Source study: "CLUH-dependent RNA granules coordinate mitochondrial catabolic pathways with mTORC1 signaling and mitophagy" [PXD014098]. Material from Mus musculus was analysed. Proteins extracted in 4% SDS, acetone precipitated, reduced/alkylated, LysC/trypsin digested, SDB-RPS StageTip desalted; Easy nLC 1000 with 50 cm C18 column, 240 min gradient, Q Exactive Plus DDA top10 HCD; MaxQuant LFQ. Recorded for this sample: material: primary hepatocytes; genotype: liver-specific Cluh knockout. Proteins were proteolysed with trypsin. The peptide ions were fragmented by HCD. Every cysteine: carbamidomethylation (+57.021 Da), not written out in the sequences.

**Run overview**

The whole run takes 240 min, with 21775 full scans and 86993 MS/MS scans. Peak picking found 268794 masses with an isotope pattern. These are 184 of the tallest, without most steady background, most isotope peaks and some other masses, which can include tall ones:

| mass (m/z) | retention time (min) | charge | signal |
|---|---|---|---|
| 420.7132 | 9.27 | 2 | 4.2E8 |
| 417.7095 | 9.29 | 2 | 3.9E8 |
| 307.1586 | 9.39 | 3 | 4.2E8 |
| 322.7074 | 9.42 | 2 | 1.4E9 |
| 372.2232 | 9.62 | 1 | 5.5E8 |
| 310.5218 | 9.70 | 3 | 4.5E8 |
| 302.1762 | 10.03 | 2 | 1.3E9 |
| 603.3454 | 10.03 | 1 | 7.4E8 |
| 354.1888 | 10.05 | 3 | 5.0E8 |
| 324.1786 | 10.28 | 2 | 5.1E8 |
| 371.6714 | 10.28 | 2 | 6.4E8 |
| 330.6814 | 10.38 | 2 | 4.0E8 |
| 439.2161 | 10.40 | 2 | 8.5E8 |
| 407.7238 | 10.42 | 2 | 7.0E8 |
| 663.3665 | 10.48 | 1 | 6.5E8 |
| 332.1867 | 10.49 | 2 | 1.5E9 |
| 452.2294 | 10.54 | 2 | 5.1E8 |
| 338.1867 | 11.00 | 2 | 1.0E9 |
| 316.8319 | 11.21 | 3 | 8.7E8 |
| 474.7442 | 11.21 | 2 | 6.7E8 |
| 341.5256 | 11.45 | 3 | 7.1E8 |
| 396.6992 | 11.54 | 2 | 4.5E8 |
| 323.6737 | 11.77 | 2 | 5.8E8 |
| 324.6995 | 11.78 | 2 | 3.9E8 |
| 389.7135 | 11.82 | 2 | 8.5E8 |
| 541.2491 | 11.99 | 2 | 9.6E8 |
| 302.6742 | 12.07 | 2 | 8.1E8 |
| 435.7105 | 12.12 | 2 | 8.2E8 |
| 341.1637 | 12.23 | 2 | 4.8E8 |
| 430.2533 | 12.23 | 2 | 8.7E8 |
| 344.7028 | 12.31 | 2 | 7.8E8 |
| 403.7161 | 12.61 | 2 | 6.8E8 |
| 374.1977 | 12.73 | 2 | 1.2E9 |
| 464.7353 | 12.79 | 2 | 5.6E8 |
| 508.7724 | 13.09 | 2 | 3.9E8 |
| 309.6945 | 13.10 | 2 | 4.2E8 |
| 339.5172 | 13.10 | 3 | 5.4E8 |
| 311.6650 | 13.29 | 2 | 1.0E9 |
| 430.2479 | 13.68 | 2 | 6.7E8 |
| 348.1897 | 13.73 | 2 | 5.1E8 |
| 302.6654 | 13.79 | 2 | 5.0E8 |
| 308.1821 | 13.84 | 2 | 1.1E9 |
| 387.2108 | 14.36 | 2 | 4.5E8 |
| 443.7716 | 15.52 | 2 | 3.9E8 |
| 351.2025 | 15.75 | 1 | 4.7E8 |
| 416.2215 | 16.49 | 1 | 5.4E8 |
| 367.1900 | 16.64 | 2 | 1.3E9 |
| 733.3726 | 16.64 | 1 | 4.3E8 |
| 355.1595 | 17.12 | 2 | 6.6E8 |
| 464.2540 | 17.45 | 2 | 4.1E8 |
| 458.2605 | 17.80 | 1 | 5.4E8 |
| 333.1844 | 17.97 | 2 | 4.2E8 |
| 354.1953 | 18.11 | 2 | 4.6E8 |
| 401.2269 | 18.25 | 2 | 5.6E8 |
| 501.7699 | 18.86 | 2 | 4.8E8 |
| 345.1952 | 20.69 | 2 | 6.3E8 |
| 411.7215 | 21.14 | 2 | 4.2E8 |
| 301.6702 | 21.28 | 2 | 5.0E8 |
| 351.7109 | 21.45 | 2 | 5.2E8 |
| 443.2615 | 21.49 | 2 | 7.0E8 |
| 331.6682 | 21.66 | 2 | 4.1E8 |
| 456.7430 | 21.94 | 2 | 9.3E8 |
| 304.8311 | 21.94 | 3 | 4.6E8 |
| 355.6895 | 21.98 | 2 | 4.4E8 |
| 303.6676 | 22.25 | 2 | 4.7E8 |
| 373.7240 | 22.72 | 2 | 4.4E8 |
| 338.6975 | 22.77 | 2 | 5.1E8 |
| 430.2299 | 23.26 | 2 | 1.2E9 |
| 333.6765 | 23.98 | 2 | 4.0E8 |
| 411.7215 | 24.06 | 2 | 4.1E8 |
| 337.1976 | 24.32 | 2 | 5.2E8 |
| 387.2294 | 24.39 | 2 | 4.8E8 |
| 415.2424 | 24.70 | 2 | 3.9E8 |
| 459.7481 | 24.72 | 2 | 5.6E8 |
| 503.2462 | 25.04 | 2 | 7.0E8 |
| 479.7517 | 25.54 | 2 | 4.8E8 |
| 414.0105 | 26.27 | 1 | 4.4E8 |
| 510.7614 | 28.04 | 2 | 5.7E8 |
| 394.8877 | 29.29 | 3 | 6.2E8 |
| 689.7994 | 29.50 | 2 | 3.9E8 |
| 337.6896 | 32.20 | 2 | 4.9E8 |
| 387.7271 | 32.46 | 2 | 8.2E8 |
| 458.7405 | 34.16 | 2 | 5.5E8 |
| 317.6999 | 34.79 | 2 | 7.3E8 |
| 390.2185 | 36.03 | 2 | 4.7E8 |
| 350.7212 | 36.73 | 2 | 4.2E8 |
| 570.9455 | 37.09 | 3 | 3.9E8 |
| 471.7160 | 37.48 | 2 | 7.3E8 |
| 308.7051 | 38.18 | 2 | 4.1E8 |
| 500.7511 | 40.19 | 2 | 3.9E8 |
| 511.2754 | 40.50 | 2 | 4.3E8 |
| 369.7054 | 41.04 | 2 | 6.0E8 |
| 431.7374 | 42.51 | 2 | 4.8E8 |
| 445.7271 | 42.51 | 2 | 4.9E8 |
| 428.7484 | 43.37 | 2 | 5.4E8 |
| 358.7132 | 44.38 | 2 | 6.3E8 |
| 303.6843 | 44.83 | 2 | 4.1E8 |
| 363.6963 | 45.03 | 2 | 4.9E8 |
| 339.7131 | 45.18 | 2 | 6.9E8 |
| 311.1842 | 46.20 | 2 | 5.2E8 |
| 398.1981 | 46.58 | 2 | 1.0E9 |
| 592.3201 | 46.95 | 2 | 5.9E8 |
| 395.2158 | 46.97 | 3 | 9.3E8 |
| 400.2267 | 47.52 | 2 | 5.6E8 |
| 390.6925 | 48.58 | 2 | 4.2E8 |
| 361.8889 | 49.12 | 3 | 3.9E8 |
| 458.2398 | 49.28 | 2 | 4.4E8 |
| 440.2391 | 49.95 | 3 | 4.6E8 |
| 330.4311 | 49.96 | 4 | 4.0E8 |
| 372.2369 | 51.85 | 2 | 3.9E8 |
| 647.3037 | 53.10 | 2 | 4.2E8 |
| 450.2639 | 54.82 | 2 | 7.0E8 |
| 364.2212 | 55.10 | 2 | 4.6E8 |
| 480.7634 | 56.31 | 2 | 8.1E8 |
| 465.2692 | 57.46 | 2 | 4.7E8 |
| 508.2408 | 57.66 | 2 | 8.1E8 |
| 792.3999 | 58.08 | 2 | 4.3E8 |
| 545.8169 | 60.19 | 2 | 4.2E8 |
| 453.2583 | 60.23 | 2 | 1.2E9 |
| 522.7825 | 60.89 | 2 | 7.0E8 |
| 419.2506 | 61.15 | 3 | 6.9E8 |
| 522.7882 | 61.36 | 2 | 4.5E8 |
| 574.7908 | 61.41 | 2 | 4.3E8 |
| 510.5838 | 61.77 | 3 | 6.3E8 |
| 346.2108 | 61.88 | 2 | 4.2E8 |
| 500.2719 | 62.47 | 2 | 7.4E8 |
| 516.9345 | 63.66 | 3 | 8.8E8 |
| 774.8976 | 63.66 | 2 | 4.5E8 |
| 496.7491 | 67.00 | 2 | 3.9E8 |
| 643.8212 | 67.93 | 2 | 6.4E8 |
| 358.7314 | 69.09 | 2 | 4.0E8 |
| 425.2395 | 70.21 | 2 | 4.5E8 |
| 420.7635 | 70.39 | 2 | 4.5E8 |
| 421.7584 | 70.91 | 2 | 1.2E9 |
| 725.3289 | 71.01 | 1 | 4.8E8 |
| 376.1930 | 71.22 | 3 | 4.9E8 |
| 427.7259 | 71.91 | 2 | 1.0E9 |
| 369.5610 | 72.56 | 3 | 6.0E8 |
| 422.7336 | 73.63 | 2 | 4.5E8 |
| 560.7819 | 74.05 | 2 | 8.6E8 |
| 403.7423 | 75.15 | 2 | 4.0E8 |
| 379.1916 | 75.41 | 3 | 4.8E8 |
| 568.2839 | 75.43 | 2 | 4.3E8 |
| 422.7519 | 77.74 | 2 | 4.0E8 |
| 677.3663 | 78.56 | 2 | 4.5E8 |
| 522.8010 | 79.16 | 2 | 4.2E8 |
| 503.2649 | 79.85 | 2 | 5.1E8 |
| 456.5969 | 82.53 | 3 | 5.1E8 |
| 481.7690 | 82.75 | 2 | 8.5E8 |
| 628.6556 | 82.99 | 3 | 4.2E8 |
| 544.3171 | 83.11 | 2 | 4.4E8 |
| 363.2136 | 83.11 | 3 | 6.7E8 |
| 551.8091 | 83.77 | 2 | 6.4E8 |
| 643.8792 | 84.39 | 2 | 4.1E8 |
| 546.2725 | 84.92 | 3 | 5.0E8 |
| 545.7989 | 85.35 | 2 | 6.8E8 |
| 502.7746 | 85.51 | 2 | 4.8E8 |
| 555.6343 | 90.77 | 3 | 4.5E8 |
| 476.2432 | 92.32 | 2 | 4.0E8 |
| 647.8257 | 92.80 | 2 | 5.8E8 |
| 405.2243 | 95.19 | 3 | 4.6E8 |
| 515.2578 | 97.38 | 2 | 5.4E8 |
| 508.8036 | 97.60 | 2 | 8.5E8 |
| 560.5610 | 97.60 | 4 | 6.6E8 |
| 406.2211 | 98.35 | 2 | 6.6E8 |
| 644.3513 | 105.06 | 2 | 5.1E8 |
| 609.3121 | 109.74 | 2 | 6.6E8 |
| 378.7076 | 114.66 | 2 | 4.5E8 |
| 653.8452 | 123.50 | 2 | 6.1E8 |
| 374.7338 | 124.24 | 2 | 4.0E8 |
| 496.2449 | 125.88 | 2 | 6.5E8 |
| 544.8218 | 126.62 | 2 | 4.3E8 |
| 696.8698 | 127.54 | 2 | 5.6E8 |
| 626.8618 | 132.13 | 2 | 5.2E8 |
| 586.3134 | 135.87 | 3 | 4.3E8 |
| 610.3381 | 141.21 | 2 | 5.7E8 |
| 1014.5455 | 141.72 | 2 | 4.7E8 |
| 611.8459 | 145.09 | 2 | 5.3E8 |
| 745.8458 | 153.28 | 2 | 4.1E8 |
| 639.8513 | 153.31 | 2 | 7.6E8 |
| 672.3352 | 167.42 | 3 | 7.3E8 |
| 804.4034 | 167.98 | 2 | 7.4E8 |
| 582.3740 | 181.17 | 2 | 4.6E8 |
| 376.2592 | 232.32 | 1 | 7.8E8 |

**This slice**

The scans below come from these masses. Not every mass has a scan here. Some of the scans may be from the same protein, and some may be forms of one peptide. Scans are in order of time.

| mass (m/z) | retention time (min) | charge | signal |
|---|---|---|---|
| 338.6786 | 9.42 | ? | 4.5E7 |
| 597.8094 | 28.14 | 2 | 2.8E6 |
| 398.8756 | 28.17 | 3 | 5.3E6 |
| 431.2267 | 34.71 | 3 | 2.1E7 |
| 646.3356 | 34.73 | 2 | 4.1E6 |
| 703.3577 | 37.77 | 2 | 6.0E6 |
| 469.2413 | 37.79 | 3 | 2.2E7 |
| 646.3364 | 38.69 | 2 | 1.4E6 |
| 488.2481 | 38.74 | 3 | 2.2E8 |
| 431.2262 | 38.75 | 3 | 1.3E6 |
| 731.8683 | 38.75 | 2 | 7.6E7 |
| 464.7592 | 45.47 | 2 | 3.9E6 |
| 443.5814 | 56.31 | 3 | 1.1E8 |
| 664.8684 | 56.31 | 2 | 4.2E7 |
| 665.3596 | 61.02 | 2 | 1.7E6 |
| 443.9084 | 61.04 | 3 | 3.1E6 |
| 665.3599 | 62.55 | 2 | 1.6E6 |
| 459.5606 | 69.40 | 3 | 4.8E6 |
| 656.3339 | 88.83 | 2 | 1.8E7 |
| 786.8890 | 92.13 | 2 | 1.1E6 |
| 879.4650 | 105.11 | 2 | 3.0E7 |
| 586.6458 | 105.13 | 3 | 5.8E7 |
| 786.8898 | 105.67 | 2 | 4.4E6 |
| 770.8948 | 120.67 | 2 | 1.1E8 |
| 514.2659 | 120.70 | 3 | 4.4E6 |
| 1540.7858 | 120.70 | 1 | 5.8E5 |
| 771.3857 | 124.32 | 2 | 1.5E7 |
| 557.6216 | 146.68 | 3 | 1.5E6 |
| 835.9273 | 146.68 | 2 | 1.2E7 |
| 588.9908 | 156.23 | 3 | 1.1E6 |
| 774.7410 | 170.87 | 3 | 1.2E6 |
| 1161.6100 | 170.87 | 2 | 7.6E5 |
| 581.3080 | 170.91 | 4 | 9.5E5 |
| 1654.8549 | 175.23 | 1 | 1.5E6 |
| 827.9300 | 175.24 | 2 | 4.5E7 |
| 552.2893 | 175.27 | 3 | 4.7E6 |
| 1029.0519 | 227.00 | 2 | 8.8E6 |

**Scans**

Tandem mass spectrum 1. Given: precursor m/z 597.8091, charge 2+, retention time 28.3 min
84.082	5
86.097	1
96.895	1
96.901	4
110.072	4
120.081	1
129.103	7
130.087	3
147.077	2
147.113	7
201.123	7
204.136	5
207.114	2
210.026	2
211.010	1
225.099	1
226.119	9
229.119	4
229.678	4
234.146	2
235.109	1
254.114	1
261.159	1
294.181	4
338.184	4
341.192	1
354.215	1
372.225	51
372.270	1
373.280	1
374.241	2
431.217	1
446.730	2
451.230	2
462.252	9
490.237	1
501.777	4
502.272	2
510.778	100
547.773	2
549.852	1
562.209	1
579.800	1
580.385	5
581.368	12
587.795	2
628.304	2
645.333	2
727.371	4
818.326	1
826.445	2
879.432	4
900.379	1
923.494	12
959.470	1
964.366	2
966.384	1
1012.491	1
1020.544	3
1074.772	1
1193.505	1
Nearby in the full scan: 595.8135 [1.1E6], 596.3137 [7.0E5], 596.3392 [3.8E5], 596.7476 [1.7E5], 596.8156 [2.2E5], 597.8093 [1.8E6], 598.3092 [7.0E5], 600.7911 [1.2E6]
Ion assignments: y1 at 147.113, y2 at 204.136, y3 at 341.192, y6 at 628.304, y7 at 727.371, y8 at 826.445, y9 at 923.494, y9^2 at 462.252, y10 at 1020.544, y10^2 at 510.778, y1-18 at 129.103, y1-17 at 130.087, y10-18^2 at 501.777, y10-17^2 at 502.272, b3-18 at 254.114, a2 at 147.077, internal PPV at 294.181, immonium K-17 at 84.082, immonium H at 110.072
Candidate: SSPPVVDTAHGK
Estimated probability: 99%

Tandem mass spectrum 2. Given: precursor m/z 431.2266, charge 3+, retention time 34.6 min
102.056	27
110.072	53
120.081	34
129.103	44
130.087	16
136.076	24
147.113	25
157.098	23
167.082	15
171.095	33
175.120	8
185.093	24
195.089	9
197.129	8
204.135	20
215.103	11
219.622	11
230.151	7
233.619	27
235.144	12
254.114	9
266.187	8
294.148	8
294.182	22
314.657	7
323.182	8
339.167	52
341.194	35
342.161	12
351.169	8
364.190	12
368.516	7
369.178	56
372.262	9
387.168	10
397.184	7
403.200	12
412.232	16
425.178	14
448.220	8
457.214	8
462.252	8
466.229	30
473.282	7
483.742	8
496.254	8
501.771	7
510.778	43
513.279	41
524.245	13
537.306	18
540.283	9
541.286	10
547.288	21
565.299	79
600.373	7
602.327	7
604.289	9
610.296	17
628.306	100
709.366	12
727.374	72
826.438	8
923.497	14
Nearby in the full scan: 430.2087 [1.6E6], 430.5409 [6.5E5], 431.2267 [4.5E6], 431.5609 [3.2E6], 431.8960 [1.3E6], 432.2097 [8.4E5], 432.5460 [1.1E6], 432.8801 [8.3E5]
Compared with scan 1, this peptide measures about 97.05 Da heavier. The peaks in common include scan 1's y2, y3, y6, y7, y8, y9, y9^2 and y10^2.
Ion assignments: y1 at 147.113, y2 at 204.135, y3 at 341.194, y4 at 412.232, y5 at 513.279, y6 at 628.306, y6^2 at 314.657, y7 at 727.374, y7^2 at 364.190, y8 at 826.438, y9 at 923.497, y9^2 at 462.252, y10^2 at 510.778, b2 at 185.093, b4 at 369.178, b5 at 466.229, b6 at 565.299, y1-18 at 129.103, y1-17 at 130.087, y3-18 at 323.182, y5-17 at 496.254, y6-18 at 610.296, y7-18 at 709.366, y10-18^2 at 501.771, b2-18 at 167.082, b3-18 at 254.114, b4-18 at 351.169, b5-18 at 448.220, b6-18 at 547.288, a2 at 157.098, a6 at 537.306, internal HG at 195.089, internal PV at 197.129, internal VD at 215.103, internal PPV at 294.182, internal DTAH at 425.178, immonium H at 110.072
Candidate: PSSPPVVDTAHGK
Estimated probability: 99%

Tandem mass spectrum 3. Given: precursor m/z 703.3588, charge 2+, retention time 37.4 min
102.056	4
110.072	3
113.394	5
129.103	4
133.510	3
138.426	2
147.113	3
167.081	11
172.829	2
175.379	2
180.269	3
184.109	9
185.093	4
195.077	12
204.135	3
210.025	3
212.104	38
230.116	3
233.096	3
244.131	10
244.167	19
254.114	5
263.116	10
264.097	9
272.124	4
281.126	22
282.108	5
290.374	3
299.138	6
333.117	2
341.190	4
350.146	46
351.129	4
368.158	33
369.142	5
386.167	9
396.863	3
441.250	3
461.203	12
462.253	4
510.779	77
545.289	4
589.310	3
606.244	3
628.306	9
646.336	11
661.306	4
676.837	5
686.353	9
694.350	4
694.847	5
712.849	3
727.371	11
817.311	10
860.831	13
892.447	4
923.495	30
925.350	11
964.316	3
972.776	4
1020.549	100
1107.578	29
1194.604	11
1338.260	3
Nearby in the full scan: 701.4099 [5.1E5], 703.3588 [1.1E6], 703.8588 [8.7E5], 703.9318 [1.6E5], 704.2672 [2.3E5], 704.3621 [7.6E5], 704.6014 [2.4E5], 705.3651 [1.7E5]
Against scan 2, the neutral mass is about 114.05 Da heavier. The peaks in common include that scan's y1, y2, y3, y6, y7, y9, y9^2 and y10^2. Moved by the same mass: that scan's b2 to 299.138 (b3 here).
Ion assignments: y1 at 147.113, y2 at 204.135, y3 at 341.190, y6 at 628.306, y7 at 727.371, y9 at 923.495, y9^2 at 462.253, y10 at 1020.549, y10^2 at 510.779, y11 at 1107.578, y12 at 1194.604, y13^2 at 646.336, b2 at 212.104, b3 at 299.138, b4 at 386.167, y1-18 at 129.103, y11-18^2 at 545.289, b2-17 at 195.077, b3-18 at 281.126, b3-17 at 282.108, b4-18 at 368.158, b4-17 at 369.142, a2 at 184.109, p-18^2 at 694.350, p-17^2 at 694.847, internal PS-18 at 167.081, internal PS at 185.093, internal PSS-18 at 254.114, internal PSS at 272.124, immonium H at 110.072
Candidate: NPSSPPVVDTAHGK
Estimated probability: 99%

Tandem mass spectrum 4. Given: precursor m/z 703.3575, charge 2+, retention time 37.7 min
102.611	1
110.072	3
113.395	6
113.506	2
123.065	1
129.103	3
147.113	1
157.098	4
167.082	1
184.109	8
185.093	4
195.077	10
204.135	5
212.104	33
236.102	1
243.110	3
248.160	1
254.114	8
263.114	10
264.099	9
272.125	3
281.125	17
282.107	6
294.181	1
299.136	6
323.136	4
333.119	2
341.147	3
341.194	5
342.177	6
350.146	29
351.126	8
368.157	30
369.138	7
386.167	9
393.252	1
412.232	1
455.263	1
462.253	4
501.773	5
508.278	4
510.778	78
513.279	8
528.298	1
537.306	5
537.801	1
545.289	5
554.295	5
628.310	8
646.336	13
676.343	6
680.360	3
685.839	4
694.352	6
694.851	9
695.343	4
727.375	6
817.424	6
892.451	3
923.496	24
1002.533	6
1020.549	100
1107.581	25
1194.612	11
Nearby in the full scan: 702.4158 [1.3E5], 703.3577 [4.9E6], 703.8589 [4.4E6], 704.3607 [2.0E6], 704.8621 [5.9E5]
The same precursor as scan 3 and at about the same time. Recurring here: scan 3's y7, y9, y9^2, y10, y10^2, y11, y12 and y13^2.
Ion assignments: y1 at 147.113, y2 at 204.135, y3 at 341.194, y4 at 412.232, y5 at 513.279, y6 at 628.310, y7 at 727.375, y9 at 923.496, y9^2 at 462.253, y10 at 1020.549, y10^2 at 510.778, y11 at 1107.581, y11^2 at 554.295, y12 at 1194.612, y13^2 at 646.336, b2 at 212.104, b3 at 299.136, b4 at 386.167, y1-18 at 129.103, y10-18 at 1002.533, y10-18^2 at 501.773, y11-18^2 at 545.289, b2-17 at 195.077, b3-18 at 281.125, b3-17 at 282.107, b4-18 at 368.157, b4-17 at 369.138, a2 at 184.109, p-18^2 at 694.352, p-17^2 at 694.851, internal PS-28 at 157.098, internal PS-18 at 167.082, internal PS at 185.093, internal PSS-18 at 254.114, internal PSS at 272.125, internal PPV at 294.181, internal PPVV at 393.252, internal PPVVD at 508.278, immonium H at 110.072
Candidate: NPSSPPVVDTAHGK
Estimated probability: 99%

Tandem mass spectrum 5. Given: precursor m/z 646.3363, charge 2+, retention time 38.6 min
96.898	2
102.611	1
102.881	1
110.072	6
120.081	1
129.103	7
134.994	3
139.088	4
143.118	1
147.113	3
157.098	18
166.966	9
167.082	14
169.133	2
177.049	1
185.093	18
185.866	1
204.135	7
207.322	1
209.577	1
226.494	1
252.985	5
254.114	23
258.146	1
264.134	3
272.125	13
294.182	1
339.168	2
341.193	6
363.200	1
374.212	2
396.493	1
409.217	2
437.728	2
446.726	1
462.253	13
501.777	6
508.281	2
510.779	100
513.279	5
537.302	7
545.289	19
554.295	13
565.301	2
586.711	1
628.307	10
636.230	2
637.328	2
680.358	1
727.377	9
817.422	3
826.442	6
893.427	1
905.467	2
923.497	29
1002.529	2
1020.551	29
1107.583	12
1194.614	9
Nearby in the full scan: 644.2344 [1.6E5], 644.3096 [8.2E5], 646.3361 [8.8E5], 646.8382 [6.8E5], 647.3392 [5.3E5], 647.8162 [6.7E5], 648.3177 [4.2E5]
Same neutral mass as scan 2, in a different charge state, but 4 min later. The peaks in common include that scan's y3, y5, y6, y7, y8, y9, y9^2 and y10^2.
Ion assignments: y1 at 147.113, y2 at 204.135, y3 at 341.193, y5 at 513.279, y6 at 628.307, y7 at 727.377, y8 at 826.442, y9 at 923.497, y9^2 at 462.253, y10 at 1020.551, y10^2 at 510.779, y11 at 1107.583, y11^2 at 554.295, y12 at 1194.614, b2 at 185.093, b3 at 272.125, b6 at 565.301, y1-18 at 129.103, y10-18^2 at 501.777, y11-18^2 at 545.289, b2-18 at 167.082, b3-18 at 254.114, a2 at 157.098, a6 at 537.302, p-18^2 at 637.328, internal PPV at 294.182, internal PPVVD at 508.281, immonium H at 110.072
Candidate: PSSPPVVDTAHGK
Estimated probability: 99%

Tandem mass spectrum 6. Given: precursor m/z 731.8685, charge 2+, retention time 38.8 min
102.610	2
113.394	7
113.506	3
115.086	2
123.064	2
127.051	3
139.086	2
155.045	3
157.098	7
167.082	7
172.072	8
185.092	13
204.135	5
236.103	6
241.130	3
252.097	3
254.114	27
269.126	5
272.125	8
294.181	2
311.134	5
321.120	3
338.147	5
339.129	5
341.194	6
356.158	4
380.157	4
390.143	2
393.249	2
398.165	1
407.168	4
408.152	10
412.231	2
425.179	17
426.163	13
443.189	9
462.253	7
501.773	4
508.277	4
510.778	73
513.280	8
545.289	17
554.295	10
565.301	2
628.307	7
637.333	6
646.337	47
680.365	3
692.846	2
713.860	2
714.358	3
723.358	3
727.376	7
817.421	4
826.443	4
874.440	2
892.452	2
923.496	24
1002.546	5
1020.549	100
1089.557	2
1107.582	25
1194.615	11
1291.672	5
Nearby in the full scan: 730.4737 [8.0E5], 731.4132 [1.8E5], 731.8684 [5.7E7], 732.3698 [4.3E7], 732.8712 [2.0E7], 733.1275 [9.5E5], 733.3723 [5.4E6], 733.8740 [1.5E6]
Relative to scan 3, the neutral mass is about 57.02 Da heavier. Recurring here: that scan's y7, y9, y9^2, y10, y10^2, y11, y12 and y13^2. Shifted by that mass: that scan's b2 to 269.126 (b3 here), b3 to 356.158 (b4 here), b4 to 443.189 (b5 here).
Ion assignments: y2 at 204.135, y3 at 341.194, y4 at 412.231, y5 at 513.280, y6 at 628.307, y7 at 727.376, y8 at 826.443, y9 at 923.496, y9^2 at 462.253, y10 at 1020.549, y10^2 at 510.778, y11 at 1107.582, y11^2 at 554.295, y12 at 1194.615, y13 at 1291.672, y13^2 at 646.337, b2 at 172.072, b3 at 269.126, b4 at 356.158, b5 at 443.189, y10-18 at 1002.546, y10-18^2 at 501.773, y11-18^2 at 545.289, y13-18^2 at 637.333, b2-17 at 155.045, b3-17 at 252.097, b4-18 at 338.147, b4-17 at 339.129, b5-18 at 425.179, b5-17 at 426.163, b9-18 at 817.421, a3 at 241.130, p-17^2 at 723.358, internal PS-28 at 157.098, internal PS-18 at 167.082, internal PS at 185.092, internal PSS-18 at 254.114, internal PSS at 272.125, internal PPV at 294.181, internal PPVV at 393.249, internal PPVVD at 508.277, internal PSSPPV at 565.301
Candidate: GNPSSPPVVDTAHGK
Estimated probability: 99%

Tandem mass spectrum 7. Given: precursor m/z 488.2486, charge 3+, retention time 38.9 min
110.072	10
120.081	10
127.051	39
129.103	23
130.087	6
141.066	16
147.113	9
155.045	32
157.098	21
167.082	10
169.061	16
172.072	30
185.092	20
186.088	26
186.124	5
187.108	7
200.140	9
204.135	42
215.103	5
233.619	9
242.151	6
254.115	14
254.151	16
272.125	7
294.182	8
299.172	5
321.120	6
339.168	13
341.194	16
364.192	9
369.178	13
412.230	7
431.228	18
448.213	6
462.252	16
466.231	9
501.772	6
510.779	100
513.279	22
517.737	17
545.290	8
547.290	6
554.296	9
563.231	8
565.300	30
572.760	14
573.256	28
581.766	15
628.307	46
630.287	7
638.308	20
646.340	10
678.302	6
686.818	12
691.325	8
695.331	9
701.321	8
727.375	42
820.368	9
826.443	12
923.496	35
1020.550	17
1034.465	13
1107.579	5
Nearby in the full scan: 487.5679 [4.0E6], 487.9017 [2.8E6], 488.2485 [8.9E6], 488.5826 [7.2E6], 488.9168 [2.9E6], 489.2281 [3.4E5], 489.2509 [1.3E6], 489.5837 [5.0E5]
The same neutral mass as scan 6, at another charge and at about the same time. Recurring here: scan 6's y8, y9, y9^2, y10, y10^2, y11, y11^2 and y13^2.
Ion assignments: y1 at 147.113, y2 at 204.135, y3 at 341.194, y4 at 412.230, y5 at 513.279, y6 at 628.307, y7 at 727.375, y7^2 at 364.192, y8 at 826.443, y9 at 923.496, y9^2 at 462.252, y10 at 1020.550, y10^2 at 510.779, y11 at 1107.579, y11^2 at 554.296, y13^2 at 646.340, y13^3 at 431.228, b2 at 172.072, y1-18 at 129.103, y1-17 at 130.087, y2-18 at 186.124, y2-17 at 187.108, y10-18^2 at 501.772, y11-18^2 at 545.290, b2-17 at 155.045, internal PS-28 at 157.098, internal PS-18 at 167.082, internal PS at 185.092, internal VD at 215.103, internal PSS-18 at 254.115, internal PSS at 272.125, internal PPV at 294.182, internal PSSP at 369.178, internal PSSPP at 466.231, internal PSSPPV at 565.300, immonium H at 110.072
Candidate: GNPSSPPVVDTAHGK
Estimated probability: 99%

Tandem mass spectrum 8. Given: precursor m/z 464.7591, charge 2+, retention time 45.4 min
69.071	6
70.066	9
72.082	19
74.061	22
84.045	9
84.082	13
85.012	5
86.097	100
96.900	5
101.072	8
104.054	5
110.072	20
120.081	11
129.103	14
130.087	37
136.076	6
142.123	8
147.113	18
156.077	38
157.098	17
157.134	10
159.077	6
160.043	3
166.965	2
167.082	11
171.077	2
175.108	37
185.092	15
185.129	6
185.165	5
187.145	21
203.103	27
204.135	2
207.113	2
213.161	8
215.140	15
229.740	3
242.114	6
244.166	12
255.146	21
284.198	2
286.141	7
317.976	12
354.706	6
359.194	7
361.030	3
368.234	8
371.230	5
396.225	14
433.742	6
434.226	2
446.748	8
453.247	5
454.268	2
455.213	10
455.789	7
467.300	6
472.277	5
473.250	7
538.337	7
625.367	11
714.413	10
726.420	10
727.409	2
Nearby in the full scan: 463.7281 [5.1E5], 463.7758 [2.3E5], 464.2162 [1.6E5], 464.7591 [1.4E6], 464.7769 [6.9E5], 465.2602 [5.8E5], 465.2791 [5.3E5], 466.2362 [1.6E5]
Ion assignments: y1 at 156.077, y2 at 255.146, y3 at 368.234, y4 at 467.300, y5 at 538.337, y6 at 625.367, y7 at 726.420, b2 at 203.103, y7-18^2 at 354.706, b2-18 at 185.092, b3-18 at 286.141, a1 at 74.061, a2 at 175.108, internal SA at 159.077, internal VI-28 at 185.165, internal VI at 213.161, internal AVI at 284.198, internal TSAV at 359.194, internal SAVI at 371.230, immonium V at 72.082, immonium L/I at 86.097, immonium H at 110.072
Candidate: TTTSAVIVH
Estimated probability: 99%

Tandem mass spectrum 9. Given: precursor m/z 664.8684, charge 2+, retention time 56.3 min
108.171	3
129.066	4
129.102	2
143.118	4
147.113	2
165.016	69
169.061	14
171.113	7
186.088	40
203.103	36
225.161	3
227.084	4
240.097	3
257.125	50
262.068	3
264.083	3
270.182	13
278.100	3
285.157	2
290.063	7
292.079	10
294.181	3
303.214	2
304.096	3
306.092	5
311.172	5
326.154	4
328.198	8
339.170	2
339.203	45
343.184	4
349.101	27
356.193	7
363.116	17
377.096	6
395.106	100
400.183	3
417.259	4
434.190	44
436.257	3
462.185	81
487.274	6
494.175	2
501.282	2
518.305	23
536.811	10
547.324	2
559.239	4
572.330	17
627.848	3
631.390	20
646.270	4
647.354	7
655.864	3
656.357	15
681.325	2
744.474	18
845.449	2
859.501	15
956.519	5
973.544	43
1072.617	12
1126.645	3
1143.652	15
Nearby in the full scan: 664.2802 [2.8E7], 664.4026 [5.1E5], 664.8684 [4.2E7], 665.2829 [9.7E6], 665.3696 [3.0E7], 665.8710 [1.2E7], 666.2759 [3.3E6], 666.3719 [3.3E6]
Ion assignments: y1 at 147.113, y2 at 303.214, y3 at 417.259, y4 at 518.305, y5 at 631.390, y6 at 744.474, y7 at 859.501, y8 at 973.544, y8^2 at 487.274, y9 at 1072.617, y9^2 at 536.811, y10 at 1143.652, y10^2 at 572.330, b2 at 186.088, b3 at 257.125, b4 at 356.193, y1-18 at 129.102, y4-17 at 501.282, y8-17 at 956.519, y11-17^2 at 627.848, b2-17 at 169.061, b3-17 at 240.097, b4-17 at 339.170, b7-17 at 681.325, a4 at 328.198, p-18^2 at 655.864, p-17^2 at 656.357, internal AVN at 285.157, internal AVND at 400.183
Candidate: GQAVNDLITNRK
Estimated probability: 99%

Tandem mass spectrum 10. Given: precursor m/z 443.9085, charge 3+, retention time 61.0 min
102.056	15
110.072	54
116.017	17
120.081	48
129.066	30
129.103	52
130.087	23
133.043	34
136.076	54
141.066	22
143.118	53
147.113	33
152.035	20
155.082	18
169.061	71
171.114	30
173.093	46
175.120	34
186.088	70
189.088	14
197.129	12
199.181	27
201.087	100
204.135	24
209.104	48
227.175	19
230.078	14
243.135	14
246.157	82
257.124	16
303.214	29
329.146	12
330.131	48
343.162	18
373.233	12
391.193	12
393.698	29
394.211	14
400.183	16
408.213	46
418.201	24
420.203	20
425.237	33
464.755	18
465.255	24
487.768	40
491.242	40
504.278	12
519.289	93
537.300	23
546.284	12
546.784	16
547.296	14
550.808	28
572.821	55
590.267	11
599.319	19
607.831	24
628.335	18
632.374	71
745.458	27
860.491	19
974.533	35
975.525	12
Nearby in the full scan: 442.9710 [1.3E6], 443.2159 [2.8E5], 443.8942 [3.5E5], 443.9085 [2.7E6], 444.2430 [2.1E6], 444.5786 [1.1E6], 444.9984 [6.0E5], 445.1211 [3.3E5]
Compared with scan 9, the neutral mass is about 0.98 Da heavier. Shared peaks include scan 9's b2, b3, y1 and y2. Shifted by that mass: that scan's y4 to 519.289, y5 to 632.374, y6 to 745.458, y7 to 860.491, y8 to 974.533.
Ion assignments: y1 at 147.113, y2 at 303.214, y4 at 519.289, y5 at 632.374, y6 at 745.458, y6^2 at 373.233, y7 at 860.491, y8 at 974.533, y8^2 at 487.768, y9^2 at 537.300, y10^2 at 572.821, b2 at 186.088, b3 at 257.124, y1-18 at 129.103, y1-17 at 130.087, y11-17^2 at 628.335, b2-17 at 169.061, internal VND at 329.146, internal NDL at 343.162, internal AVND at 400.183
Candidate: GQAVNDLITN(deam)RK
Estimated probability: 98%

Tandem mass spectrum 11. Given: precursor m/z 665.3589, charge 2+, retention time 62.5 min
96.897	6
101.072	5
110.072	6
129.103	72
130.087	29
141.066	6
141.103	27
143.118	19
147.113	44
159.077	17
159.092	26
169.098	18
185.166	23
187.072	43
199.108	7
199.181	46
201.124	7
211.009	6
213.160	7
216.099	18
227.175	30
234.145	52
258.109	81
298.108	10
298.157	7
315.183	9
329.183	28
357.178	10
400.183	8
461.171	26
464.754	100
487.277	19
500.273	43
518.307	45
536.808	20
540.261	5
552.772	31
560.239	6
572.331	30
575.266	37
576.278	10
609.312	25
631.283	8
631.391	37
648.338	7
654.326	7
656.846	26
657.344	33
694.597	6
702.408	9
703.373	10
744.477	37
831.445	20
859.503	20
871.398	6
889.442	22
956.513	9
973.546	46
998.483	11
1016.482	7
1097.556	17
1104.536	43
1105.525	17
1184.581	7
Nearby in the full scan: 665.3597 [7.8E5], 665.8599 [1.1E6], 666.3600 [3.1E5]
Against scan 9, the neutral mass is about 0.98 Da heavier. Shared peaks include that scan's y4, y5, y6, y7, y8, y8^2, y9^2 and y10^2. Moved by the same mass: that scan's b2 to 187.072, b3 to 258.109, b4 to 357.178.
Ion assignments: y1 at 147.113, y4 at 518.307, y5 at 631.391, y6 at 744.477, y7 at 859.503, y8 at 973.546, y8^2 at 487.277, y9^2 at 536.808, y10^2 at 572.331, b2 at 187.072, b3 at 258.109, b4 at 357.178, y1-18 at 129.103, y1-17 at 130.087, y8-17 at 956.513, a2 at 159.077, a4 at 329.183, p-17^2 at 656.846, internal AVND at 400.183, p-17^2 M+1 at 657.344
Candidate: GQ(deam)AVNDLITNRK
Estimated probability: 98%

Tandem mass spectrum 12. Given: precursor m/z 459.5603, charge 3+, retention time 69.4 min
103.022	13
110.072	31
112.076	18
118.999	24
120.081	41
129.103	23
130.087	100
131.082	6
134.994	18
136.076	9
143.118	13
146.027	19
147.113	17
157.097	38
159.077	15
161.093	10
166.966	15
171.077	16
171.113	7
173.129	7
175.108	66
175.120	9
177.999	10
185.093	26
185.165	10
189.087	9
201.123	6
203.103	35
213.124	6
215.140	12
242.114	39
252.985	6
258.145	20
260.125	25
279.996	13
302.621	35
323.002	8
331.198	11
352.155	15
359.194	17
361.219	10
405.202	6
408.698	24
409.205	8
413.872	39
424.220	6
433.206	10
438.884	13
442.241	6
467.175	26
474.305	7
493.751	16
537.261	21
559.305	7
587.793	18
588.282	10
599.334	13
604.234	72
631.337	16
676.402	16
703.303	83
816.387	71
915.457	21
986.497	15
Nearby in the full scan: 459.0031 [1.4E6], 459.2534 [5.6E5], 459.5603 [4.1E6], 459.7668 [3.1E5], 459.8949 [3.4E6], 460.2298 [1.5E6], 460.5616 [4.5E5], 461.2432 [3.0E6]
Ion assignments: no assignments
Candidate: unidentified

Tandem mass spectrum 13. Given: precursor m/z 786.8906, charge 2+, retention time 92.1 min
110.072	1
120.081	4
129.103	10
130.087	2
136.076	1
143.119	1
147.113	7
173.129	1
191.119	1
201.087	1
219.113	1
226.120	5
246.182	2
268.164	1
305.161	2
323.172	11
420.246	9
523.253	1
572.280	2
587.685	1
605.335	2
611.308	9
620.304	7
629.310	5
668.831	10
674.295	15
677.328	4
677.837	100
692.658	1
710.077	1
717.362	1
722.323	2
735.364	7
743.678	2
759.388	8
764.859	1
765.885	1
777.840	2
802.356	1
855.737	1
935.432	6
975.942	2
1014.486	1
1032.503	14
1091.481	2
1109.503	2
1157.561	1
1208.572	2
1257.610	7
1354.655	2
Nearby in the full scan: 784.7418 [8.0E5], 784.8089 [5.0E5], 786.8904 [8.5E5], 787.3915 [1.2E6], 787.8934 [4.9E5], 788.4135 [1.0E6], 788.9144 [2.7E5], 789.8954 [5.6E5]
Ion assignments: y1 at 147.113, y2 at 246.182, y4 at 420.246, y6 at 735.364, y9 at 1032.503, y11 at 1257.610, y11^2 at 629.310, y12 at 1354.655, y12^2 at 677.837, b2 at 219.113, y1-18 at 129.103, y1-17 at 130.087, y5-18 at 620.304, y6-18 at 717.362, y9-18 at 1014.486, y12-18^2 at 668.831, a2 at 191.119, internal AE at 201.087, internal PQ at 226.120, internal PPQ at 323.172, internal PQPAE at 523.253, immonium F at 120.081
Candidate: FAPPQPAEPW(diox)SSVK
Estimated probability: 90%

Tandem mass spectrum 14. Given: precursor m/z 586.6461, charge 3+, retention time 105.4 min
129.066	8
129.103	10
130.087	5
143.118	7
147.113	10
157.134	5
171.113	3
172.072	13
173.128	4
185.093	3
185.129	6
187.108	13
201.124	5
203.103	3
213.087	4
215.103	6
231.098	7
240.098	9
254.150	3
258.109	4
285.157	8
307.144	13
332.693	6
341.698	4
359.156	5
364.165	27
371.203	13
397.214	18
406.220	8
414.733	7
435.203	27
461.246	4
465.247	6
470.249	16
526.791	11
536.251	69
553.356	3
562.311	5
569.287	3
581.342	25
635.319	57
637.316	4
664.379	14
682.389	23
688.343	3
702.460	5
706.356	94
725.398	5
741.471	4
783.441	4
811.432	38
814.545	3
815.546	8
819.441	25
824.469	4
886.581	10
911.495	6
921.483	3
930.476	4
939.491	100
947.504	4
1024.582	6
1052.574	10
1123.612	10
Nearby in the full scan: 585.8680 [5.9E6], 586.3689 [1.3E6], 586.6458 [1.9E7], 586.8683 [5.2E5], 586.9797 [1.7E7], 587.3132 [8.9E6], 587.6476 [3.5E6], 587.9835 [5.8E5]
Ion assignments: y1 at 147.113, y2 at 307.144, y3 at 364.165, y4 at 435.203, y5 at 536.251, y6 at 635.319, y7 at 706.356, y8 at 819.441, y9 at 947.504, b2 at 215.103, b3 at 371.203, b5 at 581.342, b6 at 682.389, b6^2 at 341.698, b7 at 811.432, b7^2 at 406.220, b8 at 939.491, b8^2 at 470.249, b9 at 1052.574, b9^2 at 526.791, b10 at 1123.612, b10^2 at 562.311, y1-18 at 129.103, y1-17 at 130.087, y7-18 at 688.343, y9-17 at 930.476, y9-18^2 at 465.247, b6-18 at 664.379, b6-18^2 at 332.693, b7-18^2 at 397.214, b8-18 at 921.483, b8-18^2 at 461.246, a2 at 187.108, a7 at 783.441, a8 at 911.495, a9 at 1024.582, internal AG at 129.066, internal AV-28 at 143.118, internal IA-28 at 157.134, internal AV at 171.113, internal VT-28 at 173.128, internal IA at 185.129, internal VT at 201.124, internal TE-28 at 203.103, internal TE-18 at 213.087, internal TE at 231.098, internal EQ-18 at 240.098, internal EQ at 258.109, internal TEQ at 359.156
Candidate: DVRPITEQIAVTAGCK
Estimated probability: 99%

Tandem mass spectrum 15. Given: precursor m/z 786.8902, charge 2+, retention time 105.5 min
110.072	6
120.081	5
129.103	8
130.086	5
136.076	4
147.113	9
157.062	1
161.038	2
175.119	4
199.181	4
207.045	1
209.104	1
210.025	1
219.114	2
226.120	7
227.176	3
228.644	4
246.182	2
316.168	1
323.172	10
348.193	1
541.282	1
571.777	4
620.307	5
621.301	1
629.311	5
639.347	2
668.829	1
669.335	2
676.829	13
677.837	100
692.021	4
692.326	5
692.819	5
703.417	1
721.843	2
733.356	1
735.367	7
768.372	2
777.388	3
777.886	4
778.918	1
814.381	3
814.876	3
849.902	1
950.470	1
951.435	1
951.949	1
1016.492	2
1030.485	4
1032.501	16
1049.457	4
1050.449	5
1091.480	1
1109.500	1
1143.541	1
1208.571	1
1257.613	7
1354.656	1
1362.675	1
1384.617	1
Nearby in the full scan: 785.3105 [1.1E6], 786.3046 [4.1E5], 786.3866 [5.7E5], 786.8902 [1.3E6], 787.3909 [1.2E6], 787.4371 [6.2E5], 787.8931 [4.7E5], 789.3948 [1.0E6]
Ion assignments: y1 at 147.113, y2 at 246.182, y6 at 735.367, y9 at 1032.501, y11 at 1257.613, y11^2 at 629.311, y12 at 1354.656, y12^2 at 677.837, b2 at 219.114, b3 at 316.168, b5 at 541.282, y1-18 at 129.103, y1-17 at 130.086, y10-17 at 1143.541, y10-18^2 at 571.777, y12-18^2 at 668.829, b6-17 at 621.301, p-18^2 at 777.886, internal PQ at 226.120, internal PPQ at 323.172, internal PPQPAE at 620.307, immonium F at 120.081, y12-18^2 M+1 at 669.335
Candidate: FAPPQPAEPW(diox)SSVK
Estimated probability: 35%

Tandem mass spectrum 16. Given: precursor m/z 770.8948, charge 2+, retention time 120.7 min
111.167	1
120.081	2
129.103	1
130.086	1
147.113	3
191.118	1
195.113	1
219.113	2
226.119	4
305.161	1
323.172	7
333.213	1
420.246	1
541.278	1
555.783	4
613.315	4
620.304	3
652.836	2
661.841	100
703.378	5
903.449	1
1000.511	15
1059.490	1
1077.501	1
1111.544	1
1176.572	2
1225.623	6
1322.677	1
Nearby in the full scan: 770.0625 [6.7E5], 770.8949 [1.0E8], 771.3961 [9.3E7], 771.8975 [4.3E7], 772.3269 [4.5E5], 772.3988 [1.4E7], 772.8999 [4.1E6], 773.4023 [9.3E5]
Against scan 13, the neutral mass is about 31.99 Da lighter. The peaks in common include that scan's b2, y1 and y4. Shifted by that mass, divided by the ion's charge: that scan's y6 to 703.378, y9 to 1000.511, y11 to 1225.623, y11^2 to 613.315, y12 to 1322.677.
Ion assignments: y1 at 147.113, y3 at 333.213, y4 at 420.246, y6 at 703.378, y9 at 1000.511, y11 at 1225.623, y11^2 at 613.315, y12 at 1322.677, y12^2 at 661.841, b2 at 219.113, b5 at 541.278, y1-18 at 129.103, y1-17 at 130.086, y10-17 at 1111.544, y10-18^2 at 555.783, y12-18^2 at 652.836, a2 at 191.118, internal PP at 195.113, internal PQ at 226.119, internal PPQ at 323.172, internal PPQPAE at 620.304, immonium F at 120.081
Candidate: FAPPQPAEPWSSVK
Estimated probability: 99%

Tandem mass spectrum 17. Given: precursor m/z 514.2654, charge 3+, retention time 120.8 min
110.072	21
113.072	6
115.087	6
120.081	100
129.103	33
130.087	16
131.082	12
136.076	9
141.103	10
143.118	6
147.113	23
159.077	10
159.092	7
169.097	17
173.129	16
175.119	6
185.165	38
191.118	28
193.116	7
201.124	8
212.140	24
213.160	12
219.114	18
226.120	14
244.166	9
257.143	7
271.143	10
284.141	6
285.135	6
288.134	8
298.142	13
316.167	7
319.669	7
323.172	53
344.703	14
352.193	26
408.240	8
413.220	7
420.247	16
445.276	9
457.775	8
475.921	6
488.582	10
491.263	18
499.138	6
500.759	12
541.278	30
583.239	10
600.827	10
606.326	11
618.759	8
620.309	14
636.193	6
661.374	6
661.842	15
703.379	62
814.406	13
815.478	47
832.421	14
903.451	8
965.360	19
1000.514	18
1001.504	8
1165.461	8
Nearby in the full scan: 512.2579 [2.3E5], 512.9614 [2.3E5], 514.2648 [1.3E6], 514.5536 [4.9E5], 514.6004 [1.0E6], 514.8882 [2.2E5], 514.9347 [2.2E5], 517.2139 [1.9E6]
Same neutral mass as scan 16, at another charge and at about the same time. Shared peaks include scan 16's b2, b5, y1, y4, y6, y9 and y12^2.
Ion assignments: y1 at 147.113, y4 at 420.247, y5 at 606.326, y6 at 703.379, y6^2 at 352.193, y7 at 832.421, y8 at 903.451, y9 at 1000.514, y9^2 at 500.759, y12^2 at 661.842, b2 at 219.114, b3 at 316.167, b4 at 413.220, b5 at 541.278, y1-18 at 129.103, y1-17 at 130.087, y7-18 at 814.406, a2 at 191.118, internal AP-28 at 141.103, internal AP at 169.097, internal PQ at 226.120, internal PW at 284.141, internal PAE at 298.142, internal PPQ at 323.172, internal PPQPA at 491.263, internal PPQPAE at 620.309, immonium F at 120.081, immonium W at 159.092
Candidate: FAPPQPAEPWSSVK
Estimated probability: 99%

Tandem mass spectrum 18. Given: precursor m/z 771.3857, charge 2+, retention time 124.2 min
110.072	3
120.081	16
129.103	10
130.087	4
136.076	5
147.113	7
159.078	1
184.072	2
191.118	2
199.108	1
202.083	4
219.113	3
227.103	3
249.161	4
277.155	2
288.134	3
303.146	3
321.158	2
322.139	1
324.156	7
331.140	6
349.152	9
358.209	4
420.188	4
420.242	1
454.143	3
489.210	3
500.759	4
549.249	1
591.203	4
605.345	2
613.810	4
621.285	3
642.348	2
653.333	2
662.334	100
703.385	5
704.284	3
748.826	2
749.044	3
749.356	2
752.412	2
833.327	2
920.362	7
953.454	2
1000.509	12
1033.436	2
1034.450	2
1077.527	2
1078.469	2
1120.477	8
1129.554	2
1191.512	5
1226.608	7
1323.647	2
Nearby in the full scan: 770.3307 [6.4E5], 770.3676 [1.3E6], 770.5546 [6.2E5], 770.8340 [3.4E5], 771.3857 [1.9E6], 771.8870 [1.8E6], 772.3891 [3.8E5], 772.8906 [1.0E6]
Against scan 16, the neutral mass is about 0.98 Da heavier. Recurring here: scan 16's b2, y1, y4, y6 and y9. Moved by the same mass, divided by the ion's charge: that scan's y11 to 1226.608, y11^2 to 613.810, y12^2 to 662.334.
Ion assignments: y1 at 147.113, y4 at 420.242, y6 at 703.385, y9 at 1000.509, y9^2 at 500.759, y10 at 1129.554, y11 at 1226.608, y11^2 at 613.810, y12^2 at 662.334, b2 at 219.113, y1-18 at 129.103, y1-17 at 130.087, y12-18^2 at 653.333, a2 at 191.118, internal PQ(deam)-28 at 199.108, internal PQ(deam) at 227.103, internal PPQ(deam) at 324.156, internal PPQ(deam)PAE at 621.285, immonium F at 120.081
Candidate: FAPPQ(deam)PAEPWSSVK
Estimated probability: 99%

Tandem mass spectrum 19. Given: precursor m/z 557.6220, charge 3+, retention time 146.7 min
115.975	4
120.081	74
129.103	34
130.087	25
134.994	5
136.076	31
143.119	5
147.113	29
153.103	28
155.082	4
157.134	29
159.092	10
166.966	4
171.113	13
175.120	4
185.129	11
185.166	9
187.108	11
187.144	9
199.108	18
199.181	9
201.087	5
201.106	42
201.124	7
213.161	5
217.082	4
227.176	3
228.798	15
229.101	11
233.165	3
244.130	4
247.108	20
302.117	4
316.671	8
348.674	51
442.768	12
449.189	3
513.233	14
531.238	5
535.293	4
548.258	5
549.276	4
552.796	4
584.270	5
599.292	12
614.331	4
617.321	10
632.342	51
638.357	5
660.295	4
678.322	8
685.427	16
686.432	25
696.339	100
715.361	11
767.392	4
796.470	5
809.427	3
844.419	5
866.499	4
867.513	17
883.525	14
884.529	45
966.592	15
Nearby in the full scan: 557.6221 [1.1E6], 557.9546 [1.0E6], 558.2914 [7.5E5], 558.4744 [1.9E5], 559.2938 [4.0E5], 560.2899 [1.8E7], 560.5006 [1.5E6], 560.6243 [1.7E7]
Ion assignments: y1 at 147.113, y5 at 599.292, y6 at 696.339, y6^2 at 348.674, y7 at 809.427, b2 at 185.129, b8 at 715.361, y1-18 at 129.103, y1-17 at 130.087, y5-64 at 535.293, y6-64 at 632.342, y6-18 at 678.322, b9-18 at 844.419, a2 at 157.134, internal SGV at 244.130, internal PGM(ox) at 302.117, internal PGM(ox)F at 449.189, immonium F at 120.081
Candidate: AISESGVAFIPGM(ox)FTK
Estimated probability: 90%

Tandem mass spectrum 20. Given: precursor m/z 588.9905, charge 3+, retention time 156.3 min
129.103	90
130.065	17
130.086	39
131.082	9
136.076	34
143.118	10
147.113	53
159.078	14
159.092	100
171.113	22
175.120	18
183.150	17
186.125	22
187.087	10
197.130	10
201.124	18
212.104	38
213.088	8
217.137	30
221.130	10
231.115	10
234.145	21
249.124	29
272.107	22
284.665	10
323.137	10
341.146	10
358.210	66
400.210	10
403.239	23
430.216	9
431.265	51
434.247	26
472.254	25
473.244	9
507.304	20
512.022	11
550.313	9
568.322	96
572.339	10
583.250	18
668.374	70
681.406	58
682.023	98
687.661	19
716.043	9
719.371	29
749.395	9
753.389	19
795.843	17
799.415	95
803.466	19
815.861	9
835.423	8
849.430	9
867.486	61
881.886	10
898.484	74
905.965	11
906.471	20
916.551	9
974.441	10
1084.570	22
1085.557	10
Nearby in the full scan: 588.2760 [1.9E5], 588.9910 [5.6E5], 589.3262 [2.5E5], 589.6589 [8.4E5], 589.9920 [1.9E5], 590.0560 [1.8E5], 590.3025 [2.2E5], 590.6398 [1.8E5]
Ion assignments: y1 at 147.113, y5 at 431.265, y6 at 568.322, y6^2 at 284.665, y7 at 681.406, y8 at 867.486, y8^2 at 434.247, b4 at 472.254, b6 at 668.374, b7 at 799.415, b7^2 at 400.210, b8 at 898.484, b9 at 1084.570, b14^2 at 753.389, y1-18 at 129.103, y1-17 at 130.086, internal GL-28 at 143.118, internal GL at 171.113, internal PV at 197.130, internal VM at 231.115, immonium W at 159.092
Candidate: N(deam)SRLPVMVWIHGGGLK
Estimated probability: 95%

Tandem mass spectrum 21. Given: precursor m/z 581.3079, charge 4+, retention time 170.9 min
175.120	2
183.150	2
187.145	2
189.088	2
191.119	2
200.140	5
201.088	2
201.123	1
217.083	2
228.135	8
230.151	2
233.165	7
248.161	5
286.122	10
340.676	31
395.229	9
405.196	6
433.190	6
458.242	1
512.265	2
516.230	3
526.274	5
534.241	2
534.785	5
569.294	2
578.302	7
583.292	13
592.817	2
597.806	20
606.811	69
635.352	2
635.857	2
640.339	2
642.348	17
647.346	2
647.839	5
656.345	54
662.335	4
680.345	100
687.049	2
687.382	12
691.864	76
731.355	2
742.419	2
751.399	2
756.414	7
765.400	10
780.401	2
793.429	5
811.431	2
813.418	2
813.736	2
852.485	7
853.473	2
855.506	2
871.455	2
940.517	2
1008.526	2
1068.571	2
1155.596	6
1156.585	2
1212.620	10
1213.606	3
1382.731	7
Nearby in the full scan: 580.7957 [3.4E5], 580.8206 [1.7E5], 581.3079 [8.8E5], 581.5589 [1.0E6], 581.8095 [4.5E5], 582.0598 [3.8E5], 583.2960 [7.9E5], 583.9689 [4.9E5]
Ion assignments: y2 at 248.161, y3 at 395.229, y4 at 526.274, y5 at 583.292, y6 at 680.345, y6^2 at 340.676, y7 at 793.429, b2 at 228.135, b4 at 512.265, b7 at 852.485, b9 at 1068.571, b9^2 at 534.785, b10 at 1155.596, b10^2 at 578.302, b11 at 1212.620, b11^2 at 606.811, b12^2 at 656.345, b13 at 1382.731, b13^2 at 691.864, b14^2 at 765.400, y2-18 at 230.151, y6-18 at 662.335, b10-18^2 at 569.294, b11-18^2 at 597.806, b12-18^2 at 647.346, b12-17^2 at 647.839, a2 at 200.140, internal SE-28 at 189.088, internal IS at 201.123, internal SE at 217.083, internal PGM at 286.122, internal PGMF at 433.190, internal PGMFT at 534.241
Candidate: NLFHRAISESGVAFIPGMFTK
Estimated probability: 99%

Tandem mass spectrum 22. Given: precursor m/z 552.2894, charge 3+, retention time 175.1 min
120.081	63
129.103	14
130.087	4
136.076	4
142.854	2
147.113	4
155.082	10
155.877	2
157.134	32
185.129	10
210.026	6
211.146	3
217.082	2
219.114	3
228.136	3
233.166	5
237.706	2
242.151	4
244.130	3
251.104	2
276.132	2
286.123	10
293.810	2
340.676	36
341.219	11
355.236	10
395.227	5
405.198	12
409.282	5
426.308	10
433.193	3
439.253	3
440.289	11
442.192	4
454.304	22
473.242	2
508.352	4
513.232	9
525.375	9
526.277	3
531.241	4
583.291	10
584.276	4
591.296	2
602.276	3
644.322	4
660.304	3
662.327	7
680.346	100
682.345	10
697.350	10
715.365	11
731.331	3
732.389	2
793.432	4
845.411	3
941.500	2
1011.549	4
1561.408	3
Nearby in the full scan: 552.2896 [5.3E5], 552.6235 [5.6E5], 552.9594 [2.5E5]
Compared with scan 19, the neutral mass is about 16.00 Da lighter. Recurring here: scan 19's b2, b8 and y1. Shifted by that mass, divided by the ion's charge: scan 19's y5 to 583.291, y6 to 680.346, y6^2 to 340.676, y7 to 793.432.
Ion assignments: y1 at 147.113, y3 at 395.227, y4 at 526.277, y5 at 583.291, y6 at 680.346, y6^2 at 340.676, y7 at 793.432, b2 at 185.129, b7 at 644.322, b8 at 715.365, y1-18 at 129.103, y1-17 at 130.087, y6-18 at 662.327, b8-18 at 697.350, a2 at 157.134, internal PG at 155.082, internal IP at 211.146, internal SE at 217.082, internal AF at 219.114, internal GVA at 228.136, internal SGV at 244.130, internal PGM at 286.123, internal PGMF at 433.193, immonium F at 120.081
Candidate: AISESGVAFIPGMFTK
Estimated probability: 99%

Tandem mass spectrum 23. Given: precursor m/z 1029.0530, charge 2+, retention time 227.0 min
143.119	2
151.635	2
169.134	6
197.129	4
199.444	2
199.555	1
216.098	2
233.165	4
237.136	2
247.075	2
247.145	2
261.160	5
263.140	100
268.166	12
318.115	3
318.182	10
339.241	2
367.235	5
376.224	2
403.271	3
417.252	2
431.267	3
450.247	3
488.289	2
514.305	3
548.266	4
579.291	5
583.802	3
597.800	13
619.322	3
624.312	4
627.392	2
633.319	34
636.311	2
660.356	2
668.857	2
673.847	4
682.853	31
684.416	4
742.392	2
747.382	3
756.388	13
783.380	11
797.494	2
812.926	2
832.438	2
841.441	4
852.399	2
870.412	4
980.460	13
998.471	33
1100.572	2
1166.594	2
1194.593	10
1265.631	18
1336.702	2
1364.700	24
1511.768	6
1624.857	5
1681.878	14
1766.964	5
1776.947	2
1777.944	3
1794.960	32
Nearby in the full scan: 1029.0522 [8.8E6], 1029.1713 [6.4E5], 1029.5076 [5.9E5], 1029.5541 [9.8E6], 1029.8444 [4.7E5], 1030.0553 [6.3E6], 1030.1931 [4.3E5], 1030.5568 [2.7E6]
Ion assignments: y2 at 263.140, y3 at 376.224, b2 at 237.136, b4 at 450.247, b5 at 579.291, b6 at 636.311, b7 at 783.380, b8 at 870.412, b9 at 998.471, b10^2 at 548.266, b11 at 1194.593, b11^2 at 597.800, b12 at 1265.631, b12^2 at 633.319, b13 at 1364.700, b13^2 at 682.853, b14 at 1511.768, b14^2 at 756.388, b15 at 1624.857, b15^2 at 812.926, b16 at 1681.878, b16^2 at 841.441, b17 at 1794.960, b8-18 at 852.399, b9-18 at 980.460, b12-18^2 at 624.312, b13-18^2 at 673.847, b14-18^2 at 747.382, b16-18^2 at 832.438, b17-18 at 1776.947, b17-17 at 1777.944, a11 at 1166.594, a13 at 1336.702, a17 at 1766.964, internal PV-28 at 169.134, internal PV at 197.129, internal SQ at 216.098, internal FL-28 at 233.165, internal VF at 247.145, internal FL at 261.160, internal PVA at 268.166, internal AVF at 318.182, internal PVAV at 367.235, internal VAVF at 417.252, internal AVFL at 431.267, internal PVAVF at 514.305, internal PVAVFL at 627.392
Candidate: HVNVEGFSQPVAVFLGIPF
Estimated probability: 90%

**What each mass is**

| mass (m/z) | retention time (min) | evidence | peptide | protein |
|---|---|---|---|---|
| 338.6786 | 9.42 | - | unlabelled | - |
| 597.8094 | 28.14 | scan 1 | SSPPVVDTAHGK | Ces1f |
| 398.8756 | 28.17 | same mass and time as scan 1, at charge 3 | SSPPVVDTAHGK | Ces1f |
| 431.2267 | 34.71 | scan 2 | PSSPPVVDTAHGK | Ces1f |
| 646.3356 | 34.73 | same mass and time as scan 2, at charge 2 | PSSPPVVDTAHGK | Ces1f |
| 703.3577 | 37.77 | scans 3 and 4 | NPSSPPVVDTAHGK | Ces1f |
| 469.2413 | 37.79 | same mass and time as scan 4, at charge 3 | NPSSPPVVDTAHGK | Ces1f |
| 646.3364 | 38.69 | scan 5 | PSSPPVVDTAHGK | Ces1f |
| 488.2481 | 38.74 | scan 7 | GNPSSPPVVDTAHGK | Ces1f |
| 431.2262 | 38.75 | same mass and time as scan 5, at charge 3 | PSSPPVVDTAHGK | Ces1f |
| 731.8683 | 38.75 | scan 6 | GNPSSPPVVDTAHGK | Ces1f |
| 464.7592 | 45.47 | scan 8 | TTTSAVIVH | Ces1f |
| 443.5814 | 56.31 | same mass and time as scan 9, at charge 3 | GQAVNDLITNRK | Ces1f |
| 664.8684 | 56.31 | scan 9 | GQAVNDLITNRK | Ces1f |
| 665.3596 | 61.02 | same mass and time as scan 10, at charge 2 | GQAVNDLITN(deam)RK | Ces1f |
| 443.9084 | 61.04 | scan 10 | GQAVNDLITN(deam)RK | Ces1f |
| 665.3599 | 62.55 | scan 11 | GQ(deam)AVNDLITNRK | Ces1f |
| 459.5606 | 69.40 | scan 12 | unlabelled | - |
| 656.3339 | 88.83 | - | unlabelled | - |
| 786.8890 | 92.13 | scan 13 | FAPPQPAEPW(diox)SSVK | Ces1f (or a close relative) |
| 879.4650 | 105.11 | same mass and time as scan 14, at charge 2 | DVRPITEQIAVTAGCK | Ces1f |
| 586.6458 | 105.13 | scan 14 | DVRPITEQIAVTAGCK | Ces1f |
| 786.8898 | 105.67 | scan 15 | FAPPQPAEPW(diox)SSVK (only a guess) | Ces1f (or a close relative), if the peptide is right |
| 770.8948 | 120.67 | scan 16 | FAPPQPAEPWSSVK | Ces1f (or a close relative) |
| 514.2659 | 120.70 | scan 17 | FAPPQPAEPWSSVK | Ces1f (or a close relative) |
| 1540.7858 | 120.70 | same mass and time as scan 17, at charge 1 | FAPPQPAEPWSSVK | Ces1f (or a close relative) |
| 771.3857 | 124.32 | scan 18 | FAPPQ(deam)PAEPWSSVK | Ces1f (or a close relative) |
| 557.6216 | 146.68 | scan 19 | AISESGVAFIPGM(ox)FTK | Ces1f |
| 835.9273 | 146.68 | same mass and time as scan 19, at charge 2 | AISESGVAFIPGM(ox)FTK | Ces1f |
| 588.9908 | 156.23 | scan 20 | N(deam)SRLPVMVWIHGGGLK | Ces1f |
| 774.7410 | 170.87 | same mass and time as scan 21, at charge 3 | NLFHRAISESGVAFIPGMFTK | Ces1f |
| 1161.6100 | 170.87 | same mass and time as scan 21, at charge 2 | NLFHRAISESGVAFIPGMFTK | Ces1f |
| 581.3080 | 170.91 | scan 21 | NLFHRAISESGVAFIPGMFTK | Ces1f |
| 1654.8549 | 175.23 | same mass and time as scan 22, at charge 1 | AISESGVAFIPGMFTK | Ces1f |
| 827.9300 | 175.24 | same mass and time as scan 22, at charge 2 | AISESGVAFIPGMFTK | Ces1f |
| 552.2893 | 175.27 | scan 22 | AISESGVAFIPGMFTK | Ces1f |
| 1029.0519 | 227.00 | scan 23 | HVNVEGFSQPVAVFLGIPF | Ces1f |

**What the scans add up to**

- Scans 1, 2, 3, 4, 5, 6, 7, 8, 9, 10, 11, 13, 14, 16, 17, 18, 19, 20, 21, 22 and 23: 12 peptides of Carboxylesterase 1F (Ces1f, Q91WU0). These scans cover residues 18-32, 37-55, 65-78, 94-105, 130-145 and 238-283 of its 561 residues. 1 of the peptides could also come from a close relative. Scan 15 may belong here too.